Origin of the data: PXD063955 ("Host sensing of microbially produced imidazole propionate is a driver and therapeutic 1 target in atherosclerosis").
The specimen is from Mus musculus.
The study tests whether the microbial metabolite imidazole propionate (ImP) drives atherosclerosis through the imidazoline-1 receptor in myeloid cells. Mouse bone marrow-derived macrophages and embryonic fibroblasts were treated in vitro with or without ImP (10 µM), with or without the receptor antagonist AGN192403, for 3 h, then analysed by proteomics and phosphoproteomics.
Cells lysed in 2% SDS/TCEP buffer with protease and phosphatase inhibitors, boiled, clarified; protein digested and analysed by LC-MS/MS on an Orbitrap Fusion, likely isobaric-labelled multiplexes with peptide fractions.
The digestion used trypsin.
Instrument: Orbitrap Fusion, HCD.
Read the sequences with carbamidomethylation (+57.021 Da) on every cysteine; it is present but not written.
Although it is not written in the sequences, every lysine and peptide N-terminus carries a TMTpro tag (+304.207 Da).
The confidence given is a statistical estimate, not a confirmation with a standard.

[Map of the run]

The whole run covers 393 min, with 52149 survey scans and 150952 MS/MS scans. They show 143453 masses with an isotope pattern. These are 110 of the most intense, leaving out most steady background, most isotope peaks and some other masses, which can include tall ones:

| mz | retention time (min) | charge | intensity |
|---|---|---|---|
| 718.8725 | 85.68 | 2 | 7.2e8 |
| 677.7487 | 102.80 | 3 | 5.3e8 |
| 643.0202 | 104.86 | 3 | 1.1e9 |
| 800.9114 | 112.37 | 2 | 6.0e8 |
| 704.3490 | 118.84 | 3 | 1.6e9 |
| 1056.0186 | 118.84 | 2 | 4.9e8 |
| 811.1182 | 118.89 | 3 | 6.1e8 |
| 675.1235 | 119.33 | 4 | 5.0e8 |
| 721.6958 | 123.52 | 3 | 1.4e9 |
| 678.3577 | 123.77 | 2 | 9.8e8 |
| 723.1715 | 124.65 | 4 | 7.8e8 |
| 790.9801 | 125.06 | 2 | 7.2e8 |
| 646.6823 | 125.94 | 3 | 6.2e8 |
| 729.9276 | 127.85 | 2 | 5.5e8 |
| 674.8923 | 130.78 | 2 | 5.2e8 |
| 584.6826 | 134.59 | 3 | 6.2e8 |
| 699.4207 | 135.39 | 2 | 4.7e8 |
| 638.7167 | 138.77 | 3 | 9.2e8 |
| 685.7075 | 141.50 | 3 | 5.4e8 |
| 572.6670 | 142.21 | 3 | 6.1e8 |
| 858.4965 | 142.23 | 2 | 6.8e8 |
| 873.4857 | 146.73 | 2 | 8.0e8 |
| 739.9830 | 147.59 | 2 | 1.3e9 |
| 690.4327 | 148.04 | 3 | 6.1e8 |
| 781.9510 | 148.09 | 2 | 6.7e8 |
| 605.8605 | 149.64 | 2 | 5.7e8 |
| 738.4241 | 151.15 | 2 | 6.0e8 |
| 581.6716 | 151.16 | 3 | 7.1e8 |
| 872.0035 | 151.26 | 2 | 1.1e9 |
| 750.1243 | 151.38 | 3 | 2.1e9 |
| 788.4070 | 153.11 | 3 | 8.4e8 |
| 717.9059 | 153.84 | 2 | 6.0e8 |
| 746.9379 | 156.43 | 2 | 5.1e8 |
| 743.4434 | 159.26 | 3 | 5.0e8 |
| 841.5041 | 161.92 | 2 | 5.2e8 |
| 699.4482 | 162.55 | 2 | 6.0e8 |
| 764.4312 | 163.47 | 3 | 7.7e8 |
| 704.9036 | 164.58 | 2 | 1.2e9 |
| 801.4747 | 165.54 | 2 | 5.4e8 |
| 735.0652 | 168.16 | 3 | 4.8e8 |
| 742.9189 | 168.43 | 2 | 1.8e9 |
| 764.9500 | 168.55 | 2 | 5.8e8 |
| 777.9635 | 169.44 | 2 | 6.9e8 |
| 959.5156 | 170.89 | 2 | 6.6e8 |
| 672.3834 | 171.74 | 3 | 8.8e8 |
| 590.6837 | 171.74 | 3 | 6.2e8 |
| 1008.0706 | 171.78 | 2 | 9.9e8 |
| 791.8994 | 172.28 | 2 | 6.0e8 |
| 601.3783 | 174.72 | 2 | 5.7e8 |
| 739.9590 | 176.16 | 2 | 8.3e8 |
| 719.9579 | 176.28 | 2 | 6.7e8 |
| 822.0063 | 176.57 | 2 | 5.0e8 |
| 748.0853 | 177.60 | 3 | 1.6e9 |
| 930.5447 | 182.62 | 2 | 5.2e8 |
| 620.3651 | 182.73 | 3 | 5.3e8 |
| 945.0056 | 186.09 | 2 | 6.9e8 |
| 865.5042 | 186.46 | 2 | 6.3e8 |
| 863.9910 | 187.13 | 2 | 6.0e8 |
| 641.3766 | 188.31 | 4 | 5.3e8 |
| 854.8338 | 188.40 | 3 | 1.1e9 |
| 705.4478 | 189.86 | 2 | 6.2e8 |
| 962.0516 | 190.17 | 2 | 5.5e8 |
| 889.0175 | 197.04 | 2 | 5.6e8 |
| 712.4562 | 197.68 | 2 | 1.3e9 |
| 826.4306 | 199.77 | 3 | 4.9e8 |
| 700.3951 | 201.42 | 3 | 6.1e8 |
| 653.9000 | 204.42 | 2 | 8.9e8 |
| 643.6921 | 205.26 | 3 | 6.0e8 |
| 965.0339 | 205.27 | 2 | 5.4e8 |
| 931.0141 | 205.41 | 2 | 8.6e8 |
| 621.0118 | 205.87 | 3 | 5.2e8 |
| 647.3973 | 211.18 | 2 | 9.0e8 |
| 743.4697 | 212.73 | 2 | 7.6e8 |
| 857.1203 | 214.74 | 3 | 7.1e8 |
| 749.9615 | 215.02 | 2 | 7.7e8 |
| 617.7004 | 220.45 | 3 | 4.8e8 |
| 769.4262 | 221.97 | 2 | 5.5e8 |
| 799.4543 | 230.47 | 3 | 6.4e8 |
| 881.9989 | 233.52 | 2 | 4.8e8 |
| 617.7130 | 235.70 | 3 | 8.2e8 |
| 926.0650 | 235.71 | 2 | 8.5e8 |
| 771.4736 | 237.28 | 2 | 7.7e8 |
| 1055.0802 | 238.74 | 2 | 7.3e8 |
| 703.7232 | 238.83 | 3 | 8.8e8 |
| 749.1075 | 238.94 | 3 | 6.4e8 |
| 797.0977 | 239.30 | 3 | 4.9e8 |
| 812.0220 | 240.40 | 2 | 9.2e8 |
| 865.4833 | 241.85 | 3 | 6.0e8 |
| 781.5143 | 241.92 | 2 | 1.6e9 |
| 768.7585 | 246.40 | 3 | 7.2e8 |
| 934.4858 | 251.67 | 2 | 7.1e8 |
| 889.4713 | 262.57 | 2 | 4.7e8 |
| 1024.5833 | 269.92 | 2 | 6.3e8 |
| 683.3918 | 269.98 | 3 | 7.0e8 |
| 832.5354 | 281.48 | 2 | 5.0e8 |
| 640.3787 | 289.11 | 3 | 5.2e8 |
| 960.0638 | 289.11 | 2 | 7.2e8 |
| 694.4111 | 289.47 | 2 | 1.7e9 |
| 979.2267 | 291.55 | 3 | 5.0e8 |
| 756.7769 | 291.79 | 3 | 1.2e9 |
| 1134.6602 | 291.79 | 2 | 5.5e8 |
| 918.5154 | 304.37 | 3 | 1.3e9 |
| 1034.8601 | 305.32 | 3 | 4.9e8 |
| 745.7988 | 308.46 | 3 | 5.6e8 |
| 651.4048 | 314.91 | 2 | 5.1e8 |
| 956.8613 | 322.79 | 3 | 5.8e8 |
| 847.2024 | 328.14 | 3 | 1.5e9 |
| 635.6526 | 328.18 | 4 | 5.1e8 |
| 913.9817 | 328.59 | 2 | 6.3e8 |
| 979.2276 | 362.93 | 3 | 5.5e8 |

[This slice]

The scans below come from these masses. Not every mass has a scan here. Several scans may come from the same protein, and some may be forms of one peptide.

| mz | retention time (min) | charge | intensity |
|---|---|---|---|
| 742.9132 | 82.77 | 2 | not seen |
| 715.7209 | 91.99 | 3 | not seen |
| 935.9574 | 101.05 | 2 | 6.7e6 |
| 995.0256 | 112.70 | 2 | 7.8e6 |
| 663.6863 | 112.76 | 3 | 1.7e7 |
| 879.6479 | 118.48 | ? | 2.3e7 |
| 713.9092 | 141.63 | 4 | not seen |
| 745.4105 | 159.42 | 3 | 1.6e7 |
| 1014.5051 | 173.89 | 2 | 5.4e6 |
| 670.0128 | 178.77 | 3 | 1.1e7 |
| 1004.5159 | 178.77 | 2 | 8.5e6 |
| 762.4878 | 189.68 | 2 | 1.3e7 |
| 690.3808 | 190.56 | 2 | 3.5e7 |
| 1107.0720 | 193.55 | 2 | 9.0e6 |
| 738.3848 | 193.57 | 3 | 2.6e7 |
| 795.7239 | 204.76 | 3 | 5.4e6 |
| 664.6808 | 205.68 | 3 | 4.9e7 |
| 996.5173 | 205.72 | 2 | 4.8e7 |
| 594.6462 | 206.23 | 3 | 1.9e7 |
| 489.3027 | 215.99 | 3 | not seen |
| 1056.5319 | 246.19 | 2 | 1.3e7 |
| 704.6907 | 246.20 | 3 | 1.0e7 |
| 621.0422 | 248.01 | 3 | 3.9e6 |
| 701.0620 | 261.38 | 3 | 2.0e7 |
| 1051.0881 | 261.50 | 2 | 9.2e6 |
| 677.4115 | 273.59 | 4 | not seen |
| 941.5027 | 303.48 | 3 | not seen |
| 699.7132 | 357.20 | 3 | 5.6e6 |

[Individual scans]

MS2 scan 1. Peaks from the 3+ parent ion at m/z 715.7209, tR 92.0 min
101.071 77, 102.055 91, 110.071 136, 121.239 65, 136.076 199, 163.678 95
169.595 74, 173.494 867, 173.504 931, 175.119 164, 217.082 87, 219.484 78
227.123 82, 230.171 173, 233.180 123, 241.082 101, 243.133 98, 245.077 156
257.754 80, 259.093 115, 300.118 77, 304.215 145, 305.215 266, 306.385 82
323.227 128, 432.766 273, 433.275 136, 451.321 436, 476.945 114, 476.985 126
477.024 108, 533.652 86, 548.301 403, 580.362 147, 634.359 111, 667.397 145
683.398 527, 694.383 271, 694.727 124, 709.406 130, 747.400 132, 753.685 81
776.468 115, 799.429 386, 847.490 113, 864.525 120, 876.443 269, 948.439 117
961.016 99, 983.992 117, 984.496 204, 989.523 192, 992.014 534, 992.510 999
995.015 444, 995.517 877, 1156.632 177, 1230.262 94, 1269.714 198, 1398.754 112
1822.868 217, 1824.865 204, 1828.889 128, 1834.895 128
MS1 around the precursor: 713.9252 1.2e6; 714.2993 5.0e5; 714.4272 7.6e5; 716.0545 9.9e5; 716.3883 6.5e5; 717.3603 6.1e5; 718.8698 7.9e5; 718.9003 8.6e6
Putative peptide: QDAQELYEAGEKR (confidence 0.99)
Protein: Annexin A4 (Anxa4, P97429)
Ion assignments:
175.12,y1
304.22,y2++
864.53,y5
432.77,y5++
1156.63,y7
1269.71,y8
1398.75,y9
799.43,y11++
433.28,b1
548.30,b2
747.40,b4
876.44,b5
989.52,b6
776.47,y4-NH3
847.49,y5-NH3
101.07,imm. Q
102.06,imm. E
136.08,imm. Y
305.22,cleaved tag

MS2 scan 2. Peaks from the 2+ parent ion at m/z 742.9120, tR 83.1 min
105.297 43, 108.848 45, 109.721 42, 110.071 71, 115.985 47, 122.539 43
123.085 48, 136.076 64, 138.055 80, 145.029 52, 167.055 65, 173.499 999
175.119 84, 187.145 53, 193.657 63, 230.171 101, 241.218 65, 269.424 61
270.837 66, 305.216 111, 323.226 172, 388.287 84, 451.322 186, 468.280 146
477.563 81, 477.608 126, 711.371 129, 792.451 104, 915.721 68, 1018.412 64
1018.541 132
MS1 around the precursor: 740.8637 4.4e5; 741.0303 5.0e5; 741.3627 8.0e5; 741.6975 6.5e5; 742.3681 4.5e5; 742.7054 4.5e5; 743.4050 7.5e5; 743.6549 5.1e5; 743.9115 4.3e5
Putative peptide: no reliable match

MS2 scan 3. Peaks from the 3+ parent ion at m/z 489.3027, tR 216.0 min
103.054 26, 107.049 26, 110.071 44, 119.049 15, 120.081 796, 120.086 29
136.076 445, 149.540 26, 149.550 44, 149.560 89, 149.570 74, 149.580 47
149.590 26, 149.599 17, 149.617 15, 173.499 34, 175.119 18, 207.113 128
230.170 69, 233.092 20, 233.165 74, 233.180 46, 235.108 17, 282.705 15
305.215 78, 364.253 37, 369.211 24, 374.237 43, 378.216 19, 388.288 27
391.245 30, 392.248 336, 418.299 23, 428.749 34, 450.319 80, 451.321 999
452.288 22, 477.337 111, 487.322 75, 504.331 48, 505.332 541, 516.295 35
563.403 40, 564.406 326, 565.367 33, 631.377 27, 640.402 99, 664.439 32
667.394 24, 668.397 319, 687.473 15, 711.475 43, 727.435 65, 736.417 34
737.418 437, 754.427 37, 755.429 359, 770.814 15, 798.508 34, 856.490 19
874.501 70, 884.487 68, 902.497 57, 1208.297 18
Putative peptide: SLYSFIK (confidence 0.99)
Protein: Annexin A4 (Anxa4, P97429)
Ion assignments:
451.32,y1
564.41,y2
282.71,y2++
711.48,y3
798.51,y4
392.25,b1
505.33,b2
668.40,b3
755.43,b4
902.50,b5
391.25,y4-NH3++
487.32,b2-H2O
737.42,b4-H2O
884.49,b5-H2O
364.25,a1
477.34,a2
640.40,a3
727.44,a4
874.50,a5
207.11,int. SF-CO
235.11,int. SF
120.08,imm. F
136.08,imm. Y
305.22,cleaved tag

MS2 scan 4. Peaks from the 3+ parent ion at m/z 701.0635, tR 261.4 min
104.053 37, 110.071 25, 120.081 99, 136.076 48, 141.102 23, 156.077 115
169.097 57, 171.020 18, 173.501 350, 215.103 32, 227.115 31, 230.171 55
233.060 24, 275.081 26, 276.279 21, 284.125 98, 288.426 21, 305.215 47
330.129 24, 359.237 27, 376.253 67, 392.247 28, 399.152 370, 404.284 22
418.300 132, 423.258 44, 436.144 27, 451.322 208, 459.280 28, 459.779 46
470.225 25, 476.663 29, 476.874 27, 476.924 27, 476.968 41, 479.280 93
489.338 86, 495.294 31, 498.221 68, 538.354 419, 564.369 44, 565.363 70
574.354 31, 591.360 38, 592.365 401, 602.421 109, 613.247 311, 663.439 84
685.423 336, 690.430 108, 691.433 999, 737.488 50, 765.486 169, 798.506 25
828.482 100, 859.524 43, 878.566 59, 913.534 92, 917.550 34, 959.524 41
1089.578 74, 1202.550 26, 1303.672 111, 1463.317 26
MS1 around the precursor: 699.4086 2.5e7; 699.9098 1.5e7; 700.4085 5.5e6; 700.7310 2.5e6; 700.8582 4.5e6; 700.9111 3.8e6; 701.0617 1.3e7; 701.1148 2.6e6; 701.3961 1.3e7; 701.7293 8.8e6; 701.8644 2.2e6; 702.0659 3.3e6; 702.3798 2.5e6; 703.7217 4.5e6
Putative peptide: SSLVPADDVDIFSK (confidence 0.99)
Protein: AP2 associated kinase 1 (Aak1, A0A571BEI2)
Ion assignments:
451.32,y1
538.35,y2
685.42,y3
798.51,y4
913.53,y5
392.25,b1
479.28,b2
592.37,b3
691.43,b4
859.52,b6
1089.58,b8
1303.67,b10
574.35,b3-H2O
564.37,a3
663.44,a4
141.10,int. PA-CO
169.10,int. PA
215.10,int. DV
284.13,int. PAD
330.13,int. DDV
399.15,int. PADD
498.22,int. PADDV
613.25,int. PADDVD
120.08,imm. F
305.22,cleaved tag

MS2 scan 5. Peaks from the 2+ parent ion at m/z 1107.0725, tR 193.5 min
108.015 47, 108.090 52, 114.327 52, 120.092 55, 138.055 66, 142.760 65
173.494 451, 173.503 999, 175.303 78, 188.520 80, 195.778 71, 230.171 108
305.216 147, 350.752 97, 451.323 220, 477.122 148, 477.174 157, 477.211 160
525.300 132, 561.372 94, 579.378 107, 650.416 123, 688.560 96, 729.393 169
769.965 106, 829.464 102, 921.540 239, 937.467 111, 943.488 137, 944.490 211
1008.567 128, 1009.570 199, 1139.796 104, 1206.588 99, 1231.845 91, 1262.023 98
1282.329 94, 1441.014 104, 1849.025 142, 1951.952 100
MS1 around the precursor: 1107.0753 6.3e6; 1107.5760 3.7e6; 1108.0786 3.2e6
Putative peptide: GYGFVDFDSPSSAQK (confidence 0.99)
Protein: RNA-binding motif, single-stranded-interacting protein 2 (Rbms2, Q8VC70)
Ion assignments:
451.32,y1
579.38,y2
650.42,y3
921.54,y6
1008.57,y7
525.30,b2
729.39,b4
943.49,b6
561.37,y2-H2O
305.22,cleaved tag

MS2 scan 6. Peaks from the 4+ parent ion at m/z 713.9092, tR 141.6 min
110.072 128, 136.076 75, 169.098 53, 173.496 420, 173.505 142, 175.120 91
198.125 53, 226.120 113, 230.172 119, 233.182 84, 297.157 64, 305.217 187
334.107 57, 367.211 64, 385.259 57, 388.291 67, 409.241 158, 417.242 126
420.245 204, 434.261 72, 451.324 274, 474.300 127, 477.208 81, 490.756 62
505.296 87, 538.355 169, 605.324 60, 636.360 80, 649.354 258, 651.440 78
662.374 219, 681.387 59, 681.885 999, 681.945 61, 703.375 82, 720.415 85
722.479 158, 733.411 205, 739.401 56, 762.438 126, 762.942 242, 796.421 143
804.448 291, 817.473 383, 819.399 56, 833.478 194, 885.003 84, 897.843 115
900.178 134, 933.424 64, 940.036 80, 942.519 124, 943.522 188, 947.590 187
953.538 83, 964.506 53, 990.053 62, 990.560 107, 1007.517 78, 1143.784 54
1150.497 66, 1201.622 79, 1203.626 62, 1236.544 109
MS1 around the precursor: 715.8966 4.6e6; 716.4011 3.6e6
Putative peptide: EAFSGPAAGKPFHPQALSK (confidence 0.99)
Protein: AP2 associated kinase 1 (Aak1, A0A571BEI2)
Ion assignments:
451.32,y1
538.36,y2
651.44,y3
722.48,y4
947.59,y6
474.30,y6++
434.26,b1
505.30,b2
739.40,b4
796.42,b5
964.51,b7
762.94,b10++
885.00,b12++
953.54,b13++
226.12,int. GPA
297.16,int. PQA
110.07,imm. H
305.22,cleaved tag

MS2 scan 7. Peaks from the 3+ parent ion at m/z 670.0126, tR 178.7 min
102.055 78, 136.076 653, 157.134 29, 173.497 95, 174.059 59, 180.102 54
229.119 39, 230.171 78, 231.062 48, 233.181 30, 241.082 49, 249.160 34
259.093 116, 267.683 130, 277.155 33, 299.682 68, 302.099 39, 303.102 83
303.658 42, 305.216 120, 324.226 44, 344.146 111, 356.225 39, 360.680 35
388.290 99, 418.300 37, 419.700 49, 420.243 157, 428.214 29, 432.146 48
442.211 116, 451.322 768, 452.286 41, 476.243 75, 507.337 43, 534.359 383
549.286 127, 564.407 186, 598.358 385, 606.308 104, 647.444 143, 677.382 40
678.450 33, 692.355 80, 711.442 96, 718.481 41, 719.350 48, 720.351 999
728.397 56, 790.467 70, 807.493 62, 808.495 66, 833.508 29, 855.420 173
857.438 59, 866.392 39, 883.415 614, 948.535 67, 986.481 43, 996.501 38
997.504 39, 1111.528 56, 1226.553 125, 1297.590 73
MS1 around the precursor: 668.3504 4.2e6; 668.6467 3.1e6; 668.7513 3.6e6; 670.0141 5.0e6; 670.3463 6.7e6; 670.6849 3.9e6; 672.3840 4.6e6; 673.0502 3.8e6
Putative peptide: DEGNYLDDALM[+15.9949]K (confidence 0.99)
Protein: Annexin A4 (Anxa4, P97429)
Ion assignments:
451.32,y1
598.36,y2
299.68,y2++
711.44,y3
356.23,y3++
420.24,b1
549.29,b2
606.31,b3
720.35,b4
883.42,b5
996.50,b6
1111.53,b7
1226.55,b8
1297.59,b9
534.36,y2-CH4SO
267.68,y2-CH4SO++
647.44,y3-CH4SO
324.23,y3-CH4SO++
718.48,y4-CH4SO
833.51,y5-CH4SO
948.54,y6-CH4SO
866.39,b5-NH3
692.36,a4
855.42,a5
229.12,int. LD
231.06,int. DD
249.16,int. YL-CO
277.16,int. YL
302.10,int. DDA
344.15,int. LDD
102.06,imm. E
136.08,imm. Y
305.22,cleaved tag
997.50,b6 iso1

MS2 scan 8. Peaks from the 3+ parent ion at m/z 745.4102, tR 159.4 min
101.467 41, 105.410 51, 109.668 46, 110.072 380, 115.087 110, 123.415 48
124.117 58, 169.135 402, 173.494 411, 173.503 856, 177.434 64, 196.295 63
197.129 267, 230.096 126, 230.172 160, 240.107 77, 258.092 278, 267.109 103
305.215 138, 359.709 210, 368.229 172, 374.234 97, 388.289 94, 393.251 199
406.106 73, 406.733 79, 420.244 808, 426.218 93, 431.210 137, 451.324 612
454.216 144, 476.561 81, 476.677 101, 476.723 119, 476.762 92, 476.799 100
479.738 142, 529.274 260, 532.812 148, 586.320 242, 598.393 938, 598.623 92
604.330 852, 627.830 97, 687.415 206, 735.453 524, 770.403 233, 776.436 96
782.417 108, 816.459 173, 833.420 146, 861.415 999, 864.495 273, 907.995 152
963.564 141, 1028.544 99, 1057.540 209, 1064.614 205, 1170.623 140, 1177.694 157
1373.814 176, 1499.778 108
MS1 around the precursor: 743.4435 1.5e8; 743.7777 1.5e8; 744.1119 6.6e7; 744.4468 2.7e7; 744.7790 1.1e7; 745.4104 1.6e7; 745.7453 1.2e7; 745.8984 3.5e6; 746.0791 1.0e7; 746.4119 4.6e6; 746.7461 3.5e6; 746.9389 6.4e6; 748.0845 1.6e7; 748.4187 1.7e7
Putative peptide: DPSPCPVITVEHFK (confidence 0.99)
Protein: AP2 associated kinase 1 (Aak1, A0A571BEI2)
Ion assignments:
451.32,y1
598.39,y2
735.45,y3
368.23,y3++
864.50,y4
963.56,y5
1064.61,y6
532.81,y6++
1177.69,y7
1373.81,y9
687.42,y9++
908.00,y13++
420.24,b1
604.33,b3
861.42,b5
1057.54,b7
1170.62,b8
1499.78,b11
586.32,b3-H2O
833.42,a5
169.14,int. PV-CO
197.13,int. PV
230.10,int. PC-CO
258.09,int. PC
267.11,int. EH
454.22,int. PCPV
110.07,imm. H
305.22,cleaved tag

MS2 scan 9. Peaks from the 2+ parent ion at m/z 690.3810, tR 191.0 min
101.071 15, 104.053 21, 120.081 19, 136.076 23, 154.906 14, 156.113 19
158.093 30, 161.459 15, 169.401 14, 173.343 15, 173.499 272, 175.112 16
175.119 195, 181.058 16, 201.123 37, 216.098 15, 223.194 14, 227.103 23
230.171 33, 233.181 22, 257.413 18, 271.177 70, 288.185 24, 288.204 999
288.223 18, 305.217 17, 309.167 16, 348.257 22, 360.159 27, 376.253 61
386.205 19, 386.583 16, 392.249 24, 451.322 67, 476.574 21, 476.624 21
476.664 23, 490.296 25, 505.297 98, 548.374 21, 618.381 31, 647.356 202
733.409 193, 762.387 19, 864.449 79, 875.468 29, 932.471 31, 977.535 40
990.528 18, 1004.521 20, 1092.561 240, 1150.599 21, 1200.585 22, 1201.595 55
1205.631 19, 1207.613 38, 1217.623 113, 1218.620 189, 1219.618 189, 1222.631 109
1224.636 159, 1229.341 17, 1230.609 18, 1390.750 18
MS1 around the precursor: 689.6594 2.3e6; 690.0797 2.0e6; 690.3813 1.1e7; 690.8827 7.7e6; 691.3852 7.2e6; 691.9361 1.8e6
Putative peptide: AEIDMLDIR (confidence 0.99)
Protein: Annexin A4 (Anxa4, P97429)
Ion assignments:
175.12,y1
288.20,y2
647.36,y5
762.39,y6
875.47,y7
1004.52,y8
376.25,b1
505.30,b2
618.38,b3
733.41,b4
864.45,b5
977.54,b6
1092.56,b7
158.09,y1-NH3
271.18,y2-NH3
386.21,y3-NH3
348.26,a1
360.16,int. IDM
104.05,imm. M
305.22,cleaved tag

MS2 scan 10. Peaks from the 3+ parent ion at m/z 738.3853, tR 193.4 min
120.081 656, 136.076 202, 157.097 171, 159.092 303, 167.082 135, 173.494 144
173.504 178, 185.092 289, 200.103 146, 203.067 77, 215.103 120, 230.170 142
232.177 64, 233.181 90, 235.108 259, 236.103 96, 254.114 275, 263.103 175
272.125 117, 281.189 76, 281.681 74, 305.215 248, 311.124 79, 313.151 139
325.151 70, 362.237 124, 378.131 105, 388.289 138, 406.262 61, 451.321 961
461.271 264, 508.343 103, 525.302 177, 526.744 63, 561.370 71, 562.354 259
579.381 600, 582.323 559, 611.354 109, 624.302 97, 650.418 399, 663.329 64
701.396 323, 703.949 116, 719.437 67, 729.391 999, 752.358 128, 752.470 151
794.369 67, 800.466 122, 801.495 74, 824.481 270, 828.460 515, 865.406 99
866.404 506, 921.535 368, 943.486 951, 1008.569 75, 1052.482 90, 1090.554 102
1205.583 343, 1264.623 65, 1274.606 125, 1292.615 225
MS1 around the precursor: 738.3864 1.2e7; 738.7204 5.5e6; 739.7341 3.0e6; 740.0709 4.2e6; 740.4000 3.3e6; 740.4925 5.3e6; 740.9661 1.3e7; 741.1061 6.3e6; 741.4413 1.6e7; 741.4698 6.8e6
The same neutral mass as scan 5, in a different charge state and at about the same time. The peaks in common include scan 5's b2, b4, b6, y1, y2, y3, y6 and y7.
Putative peptide: GYGFVDFDSPSSAQK (confidence 0.99)
Protein: RNA-binding motif, single-stranded-interacting protein 2 (Rbms2, Q8VC70)
Ion assignments:
451.32,y1
579.38,y2
650.42,y3
824.48,y5
921.54,y6
461.27,y6++
1008.57,y7
362.24,b1
525.30,b2
582.32,b3
729.39,b4
828.46,b5
943.49,b6
1090.55,b7
1205.58,b8
1292.62,b9
561.37,y2-H2O
562.35,y2-NH3
281.68,y2-NH3++
719.44,y4-H2O
1274.61,b9-H2O
701.40,a4
800.47,a5
1264.62,a9
157.10,int. SP-CO
167.08,int. SP-H2O
185.09,int. SP
200.10,int. AQ
203.07,int. DS
215.10,int. VD
235.11,int. DF-CO
254.11,int. SPS-H2O
263.10,int. DF
272.13,int. SPS
378.13,int. DFD
120.08,imm. F
136.08,imm. Y
305.22,cleaved tag

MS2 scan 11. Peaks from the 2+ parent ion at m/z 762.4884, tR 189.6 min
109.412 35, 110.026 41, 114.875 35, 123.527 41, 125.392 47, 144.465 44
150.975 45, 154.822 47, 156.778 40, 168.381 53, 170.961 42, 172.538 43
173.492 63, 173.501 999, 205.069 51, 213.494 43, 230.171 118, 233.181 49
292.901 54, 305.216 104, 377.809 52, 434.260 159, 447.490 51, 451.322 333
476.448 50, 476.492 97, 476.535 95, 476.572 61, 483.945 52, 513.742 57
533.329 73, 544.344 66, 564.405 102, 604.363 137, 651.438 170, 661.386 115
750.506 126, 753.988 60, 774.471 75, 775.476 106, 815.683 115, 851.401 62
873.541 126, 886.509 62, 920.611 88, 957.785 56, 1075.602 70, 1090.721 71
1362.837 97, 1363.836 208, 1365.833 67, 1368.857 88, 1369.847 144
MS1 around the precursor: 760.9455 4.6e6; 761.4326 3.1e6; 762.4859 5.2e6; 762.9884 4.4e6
Putative peptide: EVAGLVSLK (confidence 0.99)
Protein: Large ribosomal subunit protein uL11m (Mrpl11, Q9CQF0)
Ion assignments:
451.32,y1
564.41,y2
651.44,y3
750.51,y4
920.61,y6
1090.72,y8
434.26,b1
533.33,b2
604.36,b3
661.39,b4
774.47,b5
873.54,b6
305.22,cleaved tag

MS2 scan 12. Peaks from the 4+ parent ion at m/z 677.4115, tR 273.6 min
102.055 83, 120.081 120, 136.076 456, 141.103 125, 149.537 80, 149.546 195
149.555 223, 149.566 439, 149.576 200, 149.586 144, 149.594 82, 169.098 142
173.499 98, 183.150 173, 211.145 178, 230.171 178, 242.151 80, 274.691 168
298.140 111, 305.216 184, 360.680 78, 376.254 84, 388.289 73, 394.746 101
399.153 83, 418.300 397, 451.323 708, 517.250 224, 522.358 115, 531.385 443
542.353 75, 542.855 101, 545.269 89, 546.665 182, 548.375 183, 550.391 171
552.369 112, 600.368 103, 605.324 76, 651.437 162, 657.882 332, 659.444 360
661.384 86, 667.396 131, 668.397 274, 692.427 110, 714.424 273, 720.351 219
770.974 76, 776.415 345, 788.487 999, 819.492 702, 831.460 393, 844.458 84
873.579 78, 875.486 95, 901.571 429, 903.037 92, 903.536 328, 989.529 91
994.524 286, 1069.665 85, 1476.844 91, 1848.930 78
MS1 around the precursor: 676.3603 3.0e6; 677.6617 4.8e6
Putative peptide: ILQELPAPLLDDNSKK (confidence 0.99)
Protein: Elongator complex protein 4 (Elp4, Q9ER73)
Ion assignments:
451.32,y1
542.86,y4++
600.37,y5++
657.88,y6++
714.42,y7++
819.49,y9++
546.67,y9+++
903.54,y11++
418.30,b1
531.39,b2
659.44,b3
788.49,b4
901.57,b5
1069.67,b7
873.58,a5
141.10,int. PA-CO
169.10,int. PA
183.15,int. LP-CO
211.15,int. LP
242.15,int. LQ
102.06,imm. E
305.22,cleaved tag

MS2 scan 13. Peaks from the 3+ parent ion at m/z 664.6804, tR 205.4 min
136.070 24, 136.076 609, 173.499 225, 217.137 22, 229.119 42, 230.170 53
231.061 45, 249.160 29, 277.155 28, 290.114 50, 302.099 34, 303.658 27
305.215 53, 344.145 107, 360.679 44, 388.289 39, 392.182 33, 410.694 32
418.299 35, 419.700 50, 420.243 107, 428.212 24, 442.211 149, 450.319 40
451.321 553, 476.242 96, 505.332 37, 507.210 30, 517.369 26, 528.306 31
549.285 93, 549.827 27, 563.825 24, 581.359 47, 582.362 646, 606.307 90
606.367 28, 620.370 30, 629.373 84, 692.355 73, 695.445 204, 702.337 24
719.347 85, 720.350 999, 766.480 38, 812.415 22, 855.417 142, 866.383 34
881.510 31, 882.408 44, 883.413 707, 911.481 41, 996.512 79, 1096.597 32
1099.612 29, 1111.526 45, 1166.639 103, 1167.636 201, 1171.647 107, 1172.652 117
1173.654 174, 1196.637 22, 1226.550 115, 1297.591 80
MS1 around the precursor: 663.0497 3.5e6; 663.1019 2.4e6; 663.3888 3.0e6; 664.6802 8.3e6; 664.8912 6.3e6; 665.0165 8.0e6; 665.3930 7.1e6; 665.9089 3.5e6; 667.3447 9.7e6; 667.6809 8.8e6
Relative to scan 7, this peptide measures about 16.00 Da lighter. Recurring here: that scan's b2, b3, b4, b5, b7, b8, b9 and y1. Moved by the same mass: that scan's y2 to 582.36, y3 to 695.45.
Putative peptide: DEGNYLDDALMK (confidence 0.99)
Protein: Annexin A4 (Anxa4, P97429)
Ion assignments:
451.32,y1
582.36,y2
695.45,y3
766.48,y4
881.51,y5
420.24,b1
549.29,b2
606.31,b3
720.35,b4
883.41,b5
1111.53,b7
1226.55,b8
1297.59,b9
702.34,b4-H2O
866.38,b5-NH3
692.36,a4
855.42,a5
996.51,prec++
229.12,int. LD
231.06,int. DD
249.16,int. YL-CO
277.16,int. YL
302.10,int. DDA
344.15,int. LDD
392.18,int. YLD
507.21,int. YLDD
136.08,imm. Y
305.22,cleaved tag

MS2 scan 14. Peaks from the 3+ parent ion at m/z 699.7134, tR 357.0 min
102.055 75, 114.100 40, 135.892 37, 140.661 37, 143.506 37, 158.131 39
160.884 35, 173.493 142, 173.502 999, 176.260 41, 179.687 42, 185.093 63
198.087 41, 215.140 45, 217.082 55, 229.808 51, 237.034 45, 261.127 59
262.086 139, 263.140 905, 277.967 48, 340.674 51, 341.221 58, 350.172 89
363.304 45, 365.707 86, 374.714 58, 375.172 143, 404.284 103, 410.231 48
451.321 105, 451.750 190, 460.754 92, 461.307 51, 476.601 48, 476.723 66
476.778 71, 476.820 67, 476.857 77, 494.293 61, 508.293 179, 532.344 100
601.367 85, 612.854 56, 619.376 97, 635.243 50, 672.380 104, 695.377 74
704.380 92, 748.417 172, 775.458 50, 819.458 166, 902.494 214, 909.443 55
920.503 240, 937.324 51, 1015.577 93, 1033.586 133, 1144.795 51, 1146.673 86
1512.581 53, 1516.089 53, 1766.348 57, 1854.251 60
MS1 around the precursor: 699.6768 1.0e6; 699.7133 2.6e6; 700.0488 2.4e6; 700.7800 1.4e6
Putative peptide: unidentified

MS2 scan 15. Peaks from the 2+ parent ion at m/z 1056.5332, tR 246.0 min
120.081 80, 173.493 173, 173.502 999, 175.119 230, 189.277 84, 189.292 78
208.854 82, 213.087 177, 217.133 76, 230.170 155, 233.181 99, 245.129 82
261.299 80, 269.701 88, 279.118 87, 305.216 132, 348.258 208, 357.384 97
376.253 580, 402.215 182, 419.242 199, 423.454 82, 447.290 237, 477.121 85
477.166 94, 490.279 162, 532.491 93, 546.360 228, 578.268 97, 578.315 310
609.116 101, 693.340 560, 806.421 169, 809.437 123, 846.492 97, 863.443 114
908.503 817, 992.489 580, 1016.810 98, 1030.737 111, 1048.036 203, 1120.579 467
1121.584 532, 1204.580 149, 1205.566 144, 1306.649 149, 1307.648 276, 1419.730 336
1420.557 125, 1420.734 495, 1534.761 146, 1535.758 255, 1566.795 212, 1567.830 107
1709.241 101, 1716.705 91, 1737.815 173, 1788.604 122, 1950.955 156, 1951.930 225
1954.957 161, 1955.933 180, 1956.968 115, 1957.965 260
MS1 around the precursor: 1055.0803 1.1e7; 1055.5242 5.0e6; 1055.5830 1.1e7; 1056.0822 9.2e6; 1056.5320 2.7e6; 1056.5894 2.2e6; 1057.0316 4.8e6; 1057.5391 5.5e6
Putative peptide: ASDDLGEPDVFATAPFR (confidence 0.99)
Protein: AP2 associated kinase 1 (Aak1, A0A571BEI2)
Ion assignments:
175.12,y1
419.24,y3
490.28,y4
809.44,y7
908.50,y8
1120.58,y10
1306.65,y12
1419.73,y13
1534.76,y14
376.25,b1
578.32,b3
693.34,b4
806.42,b5
863.44,b6
992.49,b7
1204.58,b9
402.22,y3-NH3
348.26,a1
213.09,int. PD
217.13,int. PF-CO
245.13,int. PF
120.08,imm. F
305.22,cleaved tag
1121.58,y10 iso1
1420.73,y13 iso1
1535.76,y14 iso1

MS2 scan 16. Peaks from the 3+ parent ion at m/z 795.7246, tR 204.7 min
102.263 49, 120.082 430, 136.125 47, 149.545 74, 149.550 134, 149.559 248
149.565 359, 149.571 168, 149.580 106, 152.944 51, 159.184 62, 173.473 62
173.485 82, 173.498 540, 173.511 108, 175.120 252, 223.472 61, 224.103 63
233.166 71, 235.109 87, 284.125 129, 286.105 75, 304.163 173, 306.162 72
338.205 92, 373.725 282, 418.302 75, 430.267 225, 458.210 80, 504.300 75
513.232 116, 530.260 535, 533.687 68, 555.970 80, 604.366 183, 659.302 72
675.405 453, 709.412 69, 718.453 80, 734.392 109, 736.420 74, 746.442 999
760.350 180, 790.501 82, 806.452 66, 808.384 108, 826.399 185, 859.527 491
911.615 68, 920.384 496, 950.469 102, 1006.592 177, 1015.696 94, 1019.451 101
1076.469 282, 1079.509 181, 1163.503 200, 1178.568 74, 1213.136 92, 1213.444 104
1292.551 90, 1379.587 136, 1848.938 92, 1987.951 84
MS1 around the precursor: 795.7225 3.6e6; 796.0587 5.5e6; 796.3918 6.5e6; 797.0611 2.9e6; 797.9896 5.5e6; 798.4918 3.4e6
Putative peptide: LGEAALFSESGVCTEPEER (confidence 0.99)
Protein: AP2 associated kinase 1 (Aak1, A0A571BEI2)
Ion assignments:
175.12,y1
304.16,y2
530.26,y4
659.30,y5
760.35,y6
920.38,y7
1019.45,y8
1076.47,y9
1163.50,y10
1292.55,y11
1379.59,y12
418.30,b1
604.37,b3
675.41,b4
746.44,b5
859.53,b6
1006.59,b7
513.23,y4-NH3
235.11,int. FS
120.08,imm. F
Likely also present: ESMSSVPADVETDESVLMR, 3+, precursor 796.05. Ions: y2 306.16, y6 734.39, b5 826.40, y8 950.47, y9 1079.51

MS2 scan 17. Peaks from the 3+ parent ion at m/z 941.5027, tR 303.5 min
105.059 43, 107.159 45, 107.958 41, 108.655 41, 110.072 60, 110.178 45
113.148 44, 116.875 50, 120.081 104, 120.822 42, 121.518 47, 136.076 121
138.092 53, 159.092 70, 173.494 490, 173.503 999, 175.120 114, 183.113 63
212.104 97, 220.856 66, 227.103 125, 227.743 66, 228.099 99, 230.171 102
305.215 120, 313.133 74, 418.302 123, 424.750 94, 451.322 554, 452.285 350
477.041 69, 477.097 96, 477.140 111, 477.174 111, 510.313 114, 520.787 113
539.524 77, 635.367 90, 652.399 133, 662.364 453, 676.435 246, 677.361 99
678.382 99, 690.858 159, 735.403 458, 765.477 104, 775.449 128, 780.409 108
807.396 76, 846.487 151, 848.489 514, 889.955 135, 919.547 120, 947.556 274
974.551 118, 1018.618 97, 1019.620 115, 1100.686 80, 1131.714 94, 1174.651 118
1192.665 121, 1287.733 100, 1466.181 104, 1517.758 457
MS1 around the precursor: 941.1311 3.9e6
Putative peptide: FPEGLVTGSLPASCQQALPFGSVR (confidence 0.99)
Protein: Centrosomal protein of 41 kDa (Cep41, Q99NF3)
Ion assignments:
175.12,y1
662.36,y6
775.45,y7
846.49,y8
974.55,y9
1517.76,y14
452.29,b1
678.38,b3
735.40,b4
848.49,b5
947.56,b6
1192.67,b9
1174.65,b9-H2O
1287.73,b10-H2O
120.08,imm. F
305.22,cleaved tag

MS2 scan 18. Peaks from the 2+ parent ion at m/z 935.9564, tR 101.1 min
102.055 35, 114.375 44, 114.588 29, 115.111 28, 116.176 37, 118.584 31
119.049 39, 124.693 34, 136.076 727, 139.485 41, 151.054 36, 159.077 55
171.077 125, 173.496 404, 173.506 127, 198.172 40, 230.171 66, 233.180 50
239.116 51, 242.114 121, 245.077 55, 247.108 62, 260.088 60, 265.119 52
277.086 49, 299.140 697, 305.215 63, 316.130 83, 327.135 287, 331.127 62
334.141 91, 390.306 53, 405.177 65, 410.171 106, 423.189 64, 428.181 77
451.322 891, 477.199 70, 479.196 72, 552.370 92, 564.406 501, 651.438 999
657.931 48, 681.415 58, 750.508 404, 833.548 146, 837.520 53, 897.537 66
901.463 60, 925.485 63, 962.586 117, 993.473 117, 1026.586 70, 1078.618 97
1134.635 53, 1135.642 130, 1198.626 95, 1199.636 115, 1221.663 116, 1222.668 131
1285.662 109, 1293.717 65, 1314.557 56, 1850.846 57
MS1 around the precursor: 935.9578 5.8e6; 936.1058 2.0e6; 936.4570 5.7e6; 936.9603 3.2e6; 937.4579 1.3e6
Putative peptide: not identified

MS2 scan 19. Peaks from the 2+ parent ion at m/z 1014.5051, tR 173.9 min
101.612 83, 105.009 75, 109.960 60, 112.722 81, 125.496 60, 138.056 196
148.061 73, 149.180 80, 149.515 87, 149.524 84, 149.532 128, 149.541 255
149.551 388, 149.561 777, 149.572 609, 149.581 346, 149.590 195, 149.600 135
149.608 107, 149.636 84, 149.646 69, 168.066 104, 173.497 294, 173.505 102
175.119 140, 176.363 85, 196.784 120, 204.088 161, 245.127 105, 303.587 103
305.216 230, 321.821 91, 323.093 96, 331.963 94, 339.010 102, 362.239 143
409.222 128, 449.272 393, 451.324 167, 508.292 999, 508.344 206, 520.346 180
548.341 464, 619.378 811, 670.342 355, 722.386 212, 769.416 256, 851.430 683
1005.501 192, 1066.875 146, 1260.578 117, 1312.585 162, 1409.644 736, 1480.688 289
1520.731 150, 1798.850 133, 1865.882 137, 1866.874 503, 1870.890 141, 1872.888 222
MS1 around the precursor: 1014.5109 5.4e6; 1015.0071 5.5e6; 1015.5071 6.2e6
Putative peptide: GSVAPSQMDEVDVFSR (confidence 0.99)
Protein: AP2 associated kinase 1 (Aak1, A0A571BEI2)
Ion assignments:
175.12,y1
409.22,y3
508.29,y4
722.39,y6
851.43,y7
1312.59,y11
1409.64,y12
1480.69,y13
362.24,b1
449.27,b2
548.34,b3
619.38,b4
1520.73,b12
245.13,y2-NH3
520.35,a3
1005.50,prec-H2O++
305.22,cleaved tag

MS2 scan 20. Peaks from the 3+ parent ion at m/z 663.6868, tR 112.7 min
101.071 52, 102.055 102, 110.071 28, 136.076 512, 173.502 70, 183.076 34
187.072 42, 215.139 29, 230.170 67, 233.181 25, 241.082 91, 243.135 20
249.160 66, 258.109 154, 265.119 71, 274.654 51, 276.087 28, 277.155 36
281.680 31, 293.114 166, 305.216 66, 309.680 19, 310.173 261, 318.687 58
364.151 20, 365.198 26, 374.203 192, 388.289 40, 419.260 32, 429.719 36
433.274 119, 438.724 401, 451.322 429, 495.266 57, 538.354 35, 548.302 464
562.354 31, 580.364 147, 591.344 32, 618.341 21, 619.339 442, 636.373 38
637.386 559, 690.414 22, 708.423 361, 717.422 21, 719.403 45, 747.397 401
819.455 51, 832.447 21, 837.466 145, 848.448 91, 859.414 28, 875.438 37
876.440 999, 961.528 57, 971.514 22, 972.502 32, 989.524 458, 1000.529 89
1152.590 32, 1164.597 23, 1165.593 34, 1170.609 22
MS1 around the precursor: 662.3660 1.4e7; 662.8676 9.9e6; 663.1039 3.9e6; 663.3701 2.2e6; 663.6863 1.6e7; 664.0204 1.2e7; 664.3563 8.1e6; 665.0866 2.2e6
Compared with scan 1, this peptide measures about 156.10 Da lighter. Shared peaks include that scan's b1, b2, b4, b5 and b6. Shifted by that mass: that scan's y5 to 708.42 (y4 here), y7 to 1000.53 (y6 here).
Putative peptide: QDAQELYEAGEK (confidence 0.99)
Protein: Annexin A4 (Anxa4, P97429)
Ion assignments:
451.32,y1
580.36,y2
637.39,y3
708.42,y4
837.47,y5
1000.53,y6
433.27,b1
548.30,b2
619.34,b3
747.40,b4
876.44,b5
989.52,b6
1152.59,b7
562.35,y2-H2O
281.68,y2-H2O++
690.41,y4-H2O
819.46,y5-H2O
859.41,b5-NH3
971.51,b6-H2O
972.50,b6-NH3
591.34,a3
719.40,a4
848.45,a5
961.53,a6
187.07,int. DA
215.14,int. EL-CO
243.14,int. EL
249.16,int. LY-CO
258.11,int. QE
265.12,int. YE-CO
277.16,int. LY
293.11,int. YE
364.15,int. YEA
101.07,imm. Q
102.06,imm. E
136.08,imm. Y
305.22,cleaved tag

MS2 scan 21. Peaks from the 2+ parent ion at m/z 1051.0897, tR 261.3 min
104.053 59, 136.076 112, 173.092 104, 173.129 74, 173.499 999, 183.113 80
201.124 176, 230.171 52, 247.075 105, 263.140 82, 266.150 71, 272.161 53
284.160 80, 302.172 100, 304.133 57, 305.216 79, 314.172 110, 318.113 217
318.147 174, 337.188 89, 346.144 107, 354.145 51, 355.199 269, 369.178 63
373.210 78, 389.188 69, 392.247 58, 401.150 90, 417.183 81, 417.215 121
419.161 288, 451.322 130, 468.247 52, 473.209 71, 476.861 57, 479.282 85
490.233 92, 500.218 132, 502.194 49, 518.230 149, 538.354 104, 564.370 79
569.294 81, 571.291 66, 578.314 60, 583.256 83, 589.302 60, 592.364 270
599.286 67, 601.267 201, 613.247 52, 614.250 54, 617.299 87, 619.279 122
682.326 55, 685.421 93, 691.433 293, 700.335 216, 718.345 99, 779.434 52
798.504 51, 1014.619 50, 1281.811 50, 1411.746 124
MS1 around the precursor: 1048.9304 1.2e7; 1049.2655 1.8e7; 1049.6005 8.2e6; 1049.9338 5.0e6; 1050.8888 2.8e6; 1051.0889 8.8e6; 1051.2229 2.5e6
Same neutral mass as scan 4, in a different charge state and at about the same time. Recurring here: scan 4's b1, b2, b3, b4, y1, y2, y3 and y4.
Putative peptide: SSLVPADDVDIFSK (confidence 0.99)
Protein: AP2 associated kinase 1 (Aak1, A0A571BEI2)
Ion assignments:
451.32,y1
538.35,y2
685.42,y3
798.50,y4
392.25,b1
479.28,b2
592.36,b3
691.43,b4
564.37,a3
305.22,cleaved tag

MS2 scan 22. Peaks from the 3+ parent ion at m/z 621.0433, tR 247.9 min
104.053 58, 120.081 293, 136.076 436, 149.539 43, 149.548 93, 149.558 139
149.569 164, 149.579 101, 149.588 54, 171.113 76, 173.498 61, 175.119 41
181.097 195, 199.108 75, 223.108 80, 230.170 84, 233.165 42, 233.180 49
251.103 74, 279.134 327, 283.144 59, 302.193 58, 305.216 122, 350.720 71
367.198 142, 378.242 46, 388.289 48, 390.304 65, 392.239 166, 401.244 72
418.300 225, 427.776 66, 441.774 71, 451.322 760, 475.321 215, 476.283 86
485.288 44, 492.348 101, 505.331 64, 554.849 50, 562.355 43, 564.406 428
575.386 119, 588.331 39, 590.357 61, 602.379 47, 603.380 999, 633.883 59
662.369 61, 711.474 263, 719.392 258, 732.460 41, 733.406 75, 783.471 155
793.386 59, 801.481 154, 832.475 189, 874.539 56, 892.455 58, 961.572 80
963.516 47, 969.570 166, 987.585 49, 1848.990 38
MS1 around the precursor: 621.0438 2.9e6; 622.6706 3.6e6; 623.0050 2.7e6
Putative peptide: IGQPTVSYFLK (confidence 0.99)
Protein: Large ribosomal subunit protein uL11m (Mrpl11, Q9CQF0)
Ion assignments:
451.32,y1
564.41,y2
711.47,y3
874.54,y4
961.57,y5
418.30,b1
475.32,b2
603.38,b3
801.48,b5
987.59,b7
783.47,b5-H2O
969.57,b7-H2O
390.30,a1
575.39,a3
171.11,int. PT-CO
181.10,int. PT-H2O
199.11,int. PT
223.11,int. SY-CO
251.10,int. SY
120.08,imm. F
136.08,imm. Y
305.22,cleaved tag

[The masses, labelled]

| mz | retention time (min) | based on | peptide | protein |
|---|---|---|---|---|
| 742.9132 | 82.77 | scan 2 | unlabelled | - |
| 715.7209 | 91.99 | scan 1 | QDAQELYEAGEKR | Anxa4 |
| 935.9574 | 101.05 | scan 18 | unlabelled | - |
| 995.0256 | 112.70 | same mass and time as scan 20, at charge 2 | QDAQELYEAGEK | Anxa4 |
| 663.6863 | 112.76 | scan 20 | QDAQELYEAGEK | Anxa4 |
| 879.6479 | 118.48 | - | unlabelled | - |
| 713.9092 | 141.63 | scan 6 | EAFSGPAAGKPFHPQALSK | Aak1 |
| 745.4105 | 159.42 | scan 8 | DPSPCPVITVEHFK | Aak1 |
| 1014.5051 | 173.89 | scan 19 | GSVAPSQMDEVDVFSR | Aak1 |
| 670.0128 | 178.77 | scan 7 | DEGNYLDDALM[+15.9949]K | Anxa4 |
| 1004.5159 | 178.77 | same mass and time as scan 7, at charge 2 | DEGNYLDDALM[+15.9949]K | Anxa4 |
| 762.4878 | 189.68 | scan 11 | EVAGLVSLK | Mrpl11 |
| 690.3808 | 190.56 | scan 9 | AEIDMLDIR | Anxa4 |
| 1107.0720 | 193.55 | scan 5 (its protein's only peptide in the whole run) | GYGFVDFDSPSSAQK | Rbms2 (rests on one peptide) |
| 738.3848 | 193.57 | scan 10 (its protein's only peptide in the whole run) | GYGFVDFDSPSSAQK | Rbms2 (rests on one peptide) |
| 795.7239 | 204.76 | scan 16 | LGEAALFSESGVCTEPEER | Aak1 |
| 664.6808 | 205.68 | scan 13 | DEGNYLDDALMK | Anxa4 |
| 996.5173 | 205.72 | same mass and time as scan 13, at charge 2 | DEGNYLDDALMK | Anxa4 |
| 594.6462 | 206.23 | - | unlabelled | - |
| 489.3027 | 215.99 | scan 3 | SLYSFIK | Anxa4 |
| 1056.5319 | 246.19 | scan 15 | ASDDLGEPDVFATAPFR | Aak1 |
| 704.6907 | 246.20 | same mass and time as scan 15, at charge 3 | ASDDLGEPDVFATAPFR | Aak1 |
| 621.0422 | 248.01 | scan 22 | IGQPTVSYFLK | Mrpl11 |
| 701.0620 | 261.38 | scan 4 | SSLVPADDVDIFSK | Aak1 |
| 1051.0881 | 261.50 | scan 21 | SSLVPADDVDIFSK | Aak1 |
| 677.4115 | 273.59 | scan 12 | ILQELPAPLLDDNSKK | Elp4 |
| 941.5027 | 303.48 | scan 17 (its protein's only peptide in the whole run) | FPEGLVTGSLPASCQQALPFGSVR | Cep41 (rests on one peptide) |
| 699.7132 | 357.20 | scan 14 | unlabelled | - |

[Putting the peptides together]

- Scans 1, 3, 7, 9, 13 and 20: 5 peptides of Annexin A4 (Anxa4, P97429). These scans cover residues 161-185, 276-284 and 294-300 of its 319 residues.
- Scans 4, 6, 8, 15, 16, 19 and 21: 6 peptides of AP2 associated kinase 1 (Aak1, A0A571BEI2). These scans cover residues 141-154, 236-254, 270-300, 307-322 and 424-442 of its 510 residues.
- Scans 11 and 22: 2 peptides of Large ribosomal subunit protein uL11m (Mrpl11, Q9CQF0). These scans cover residues 82-92 and 107-115 of its 192 residues.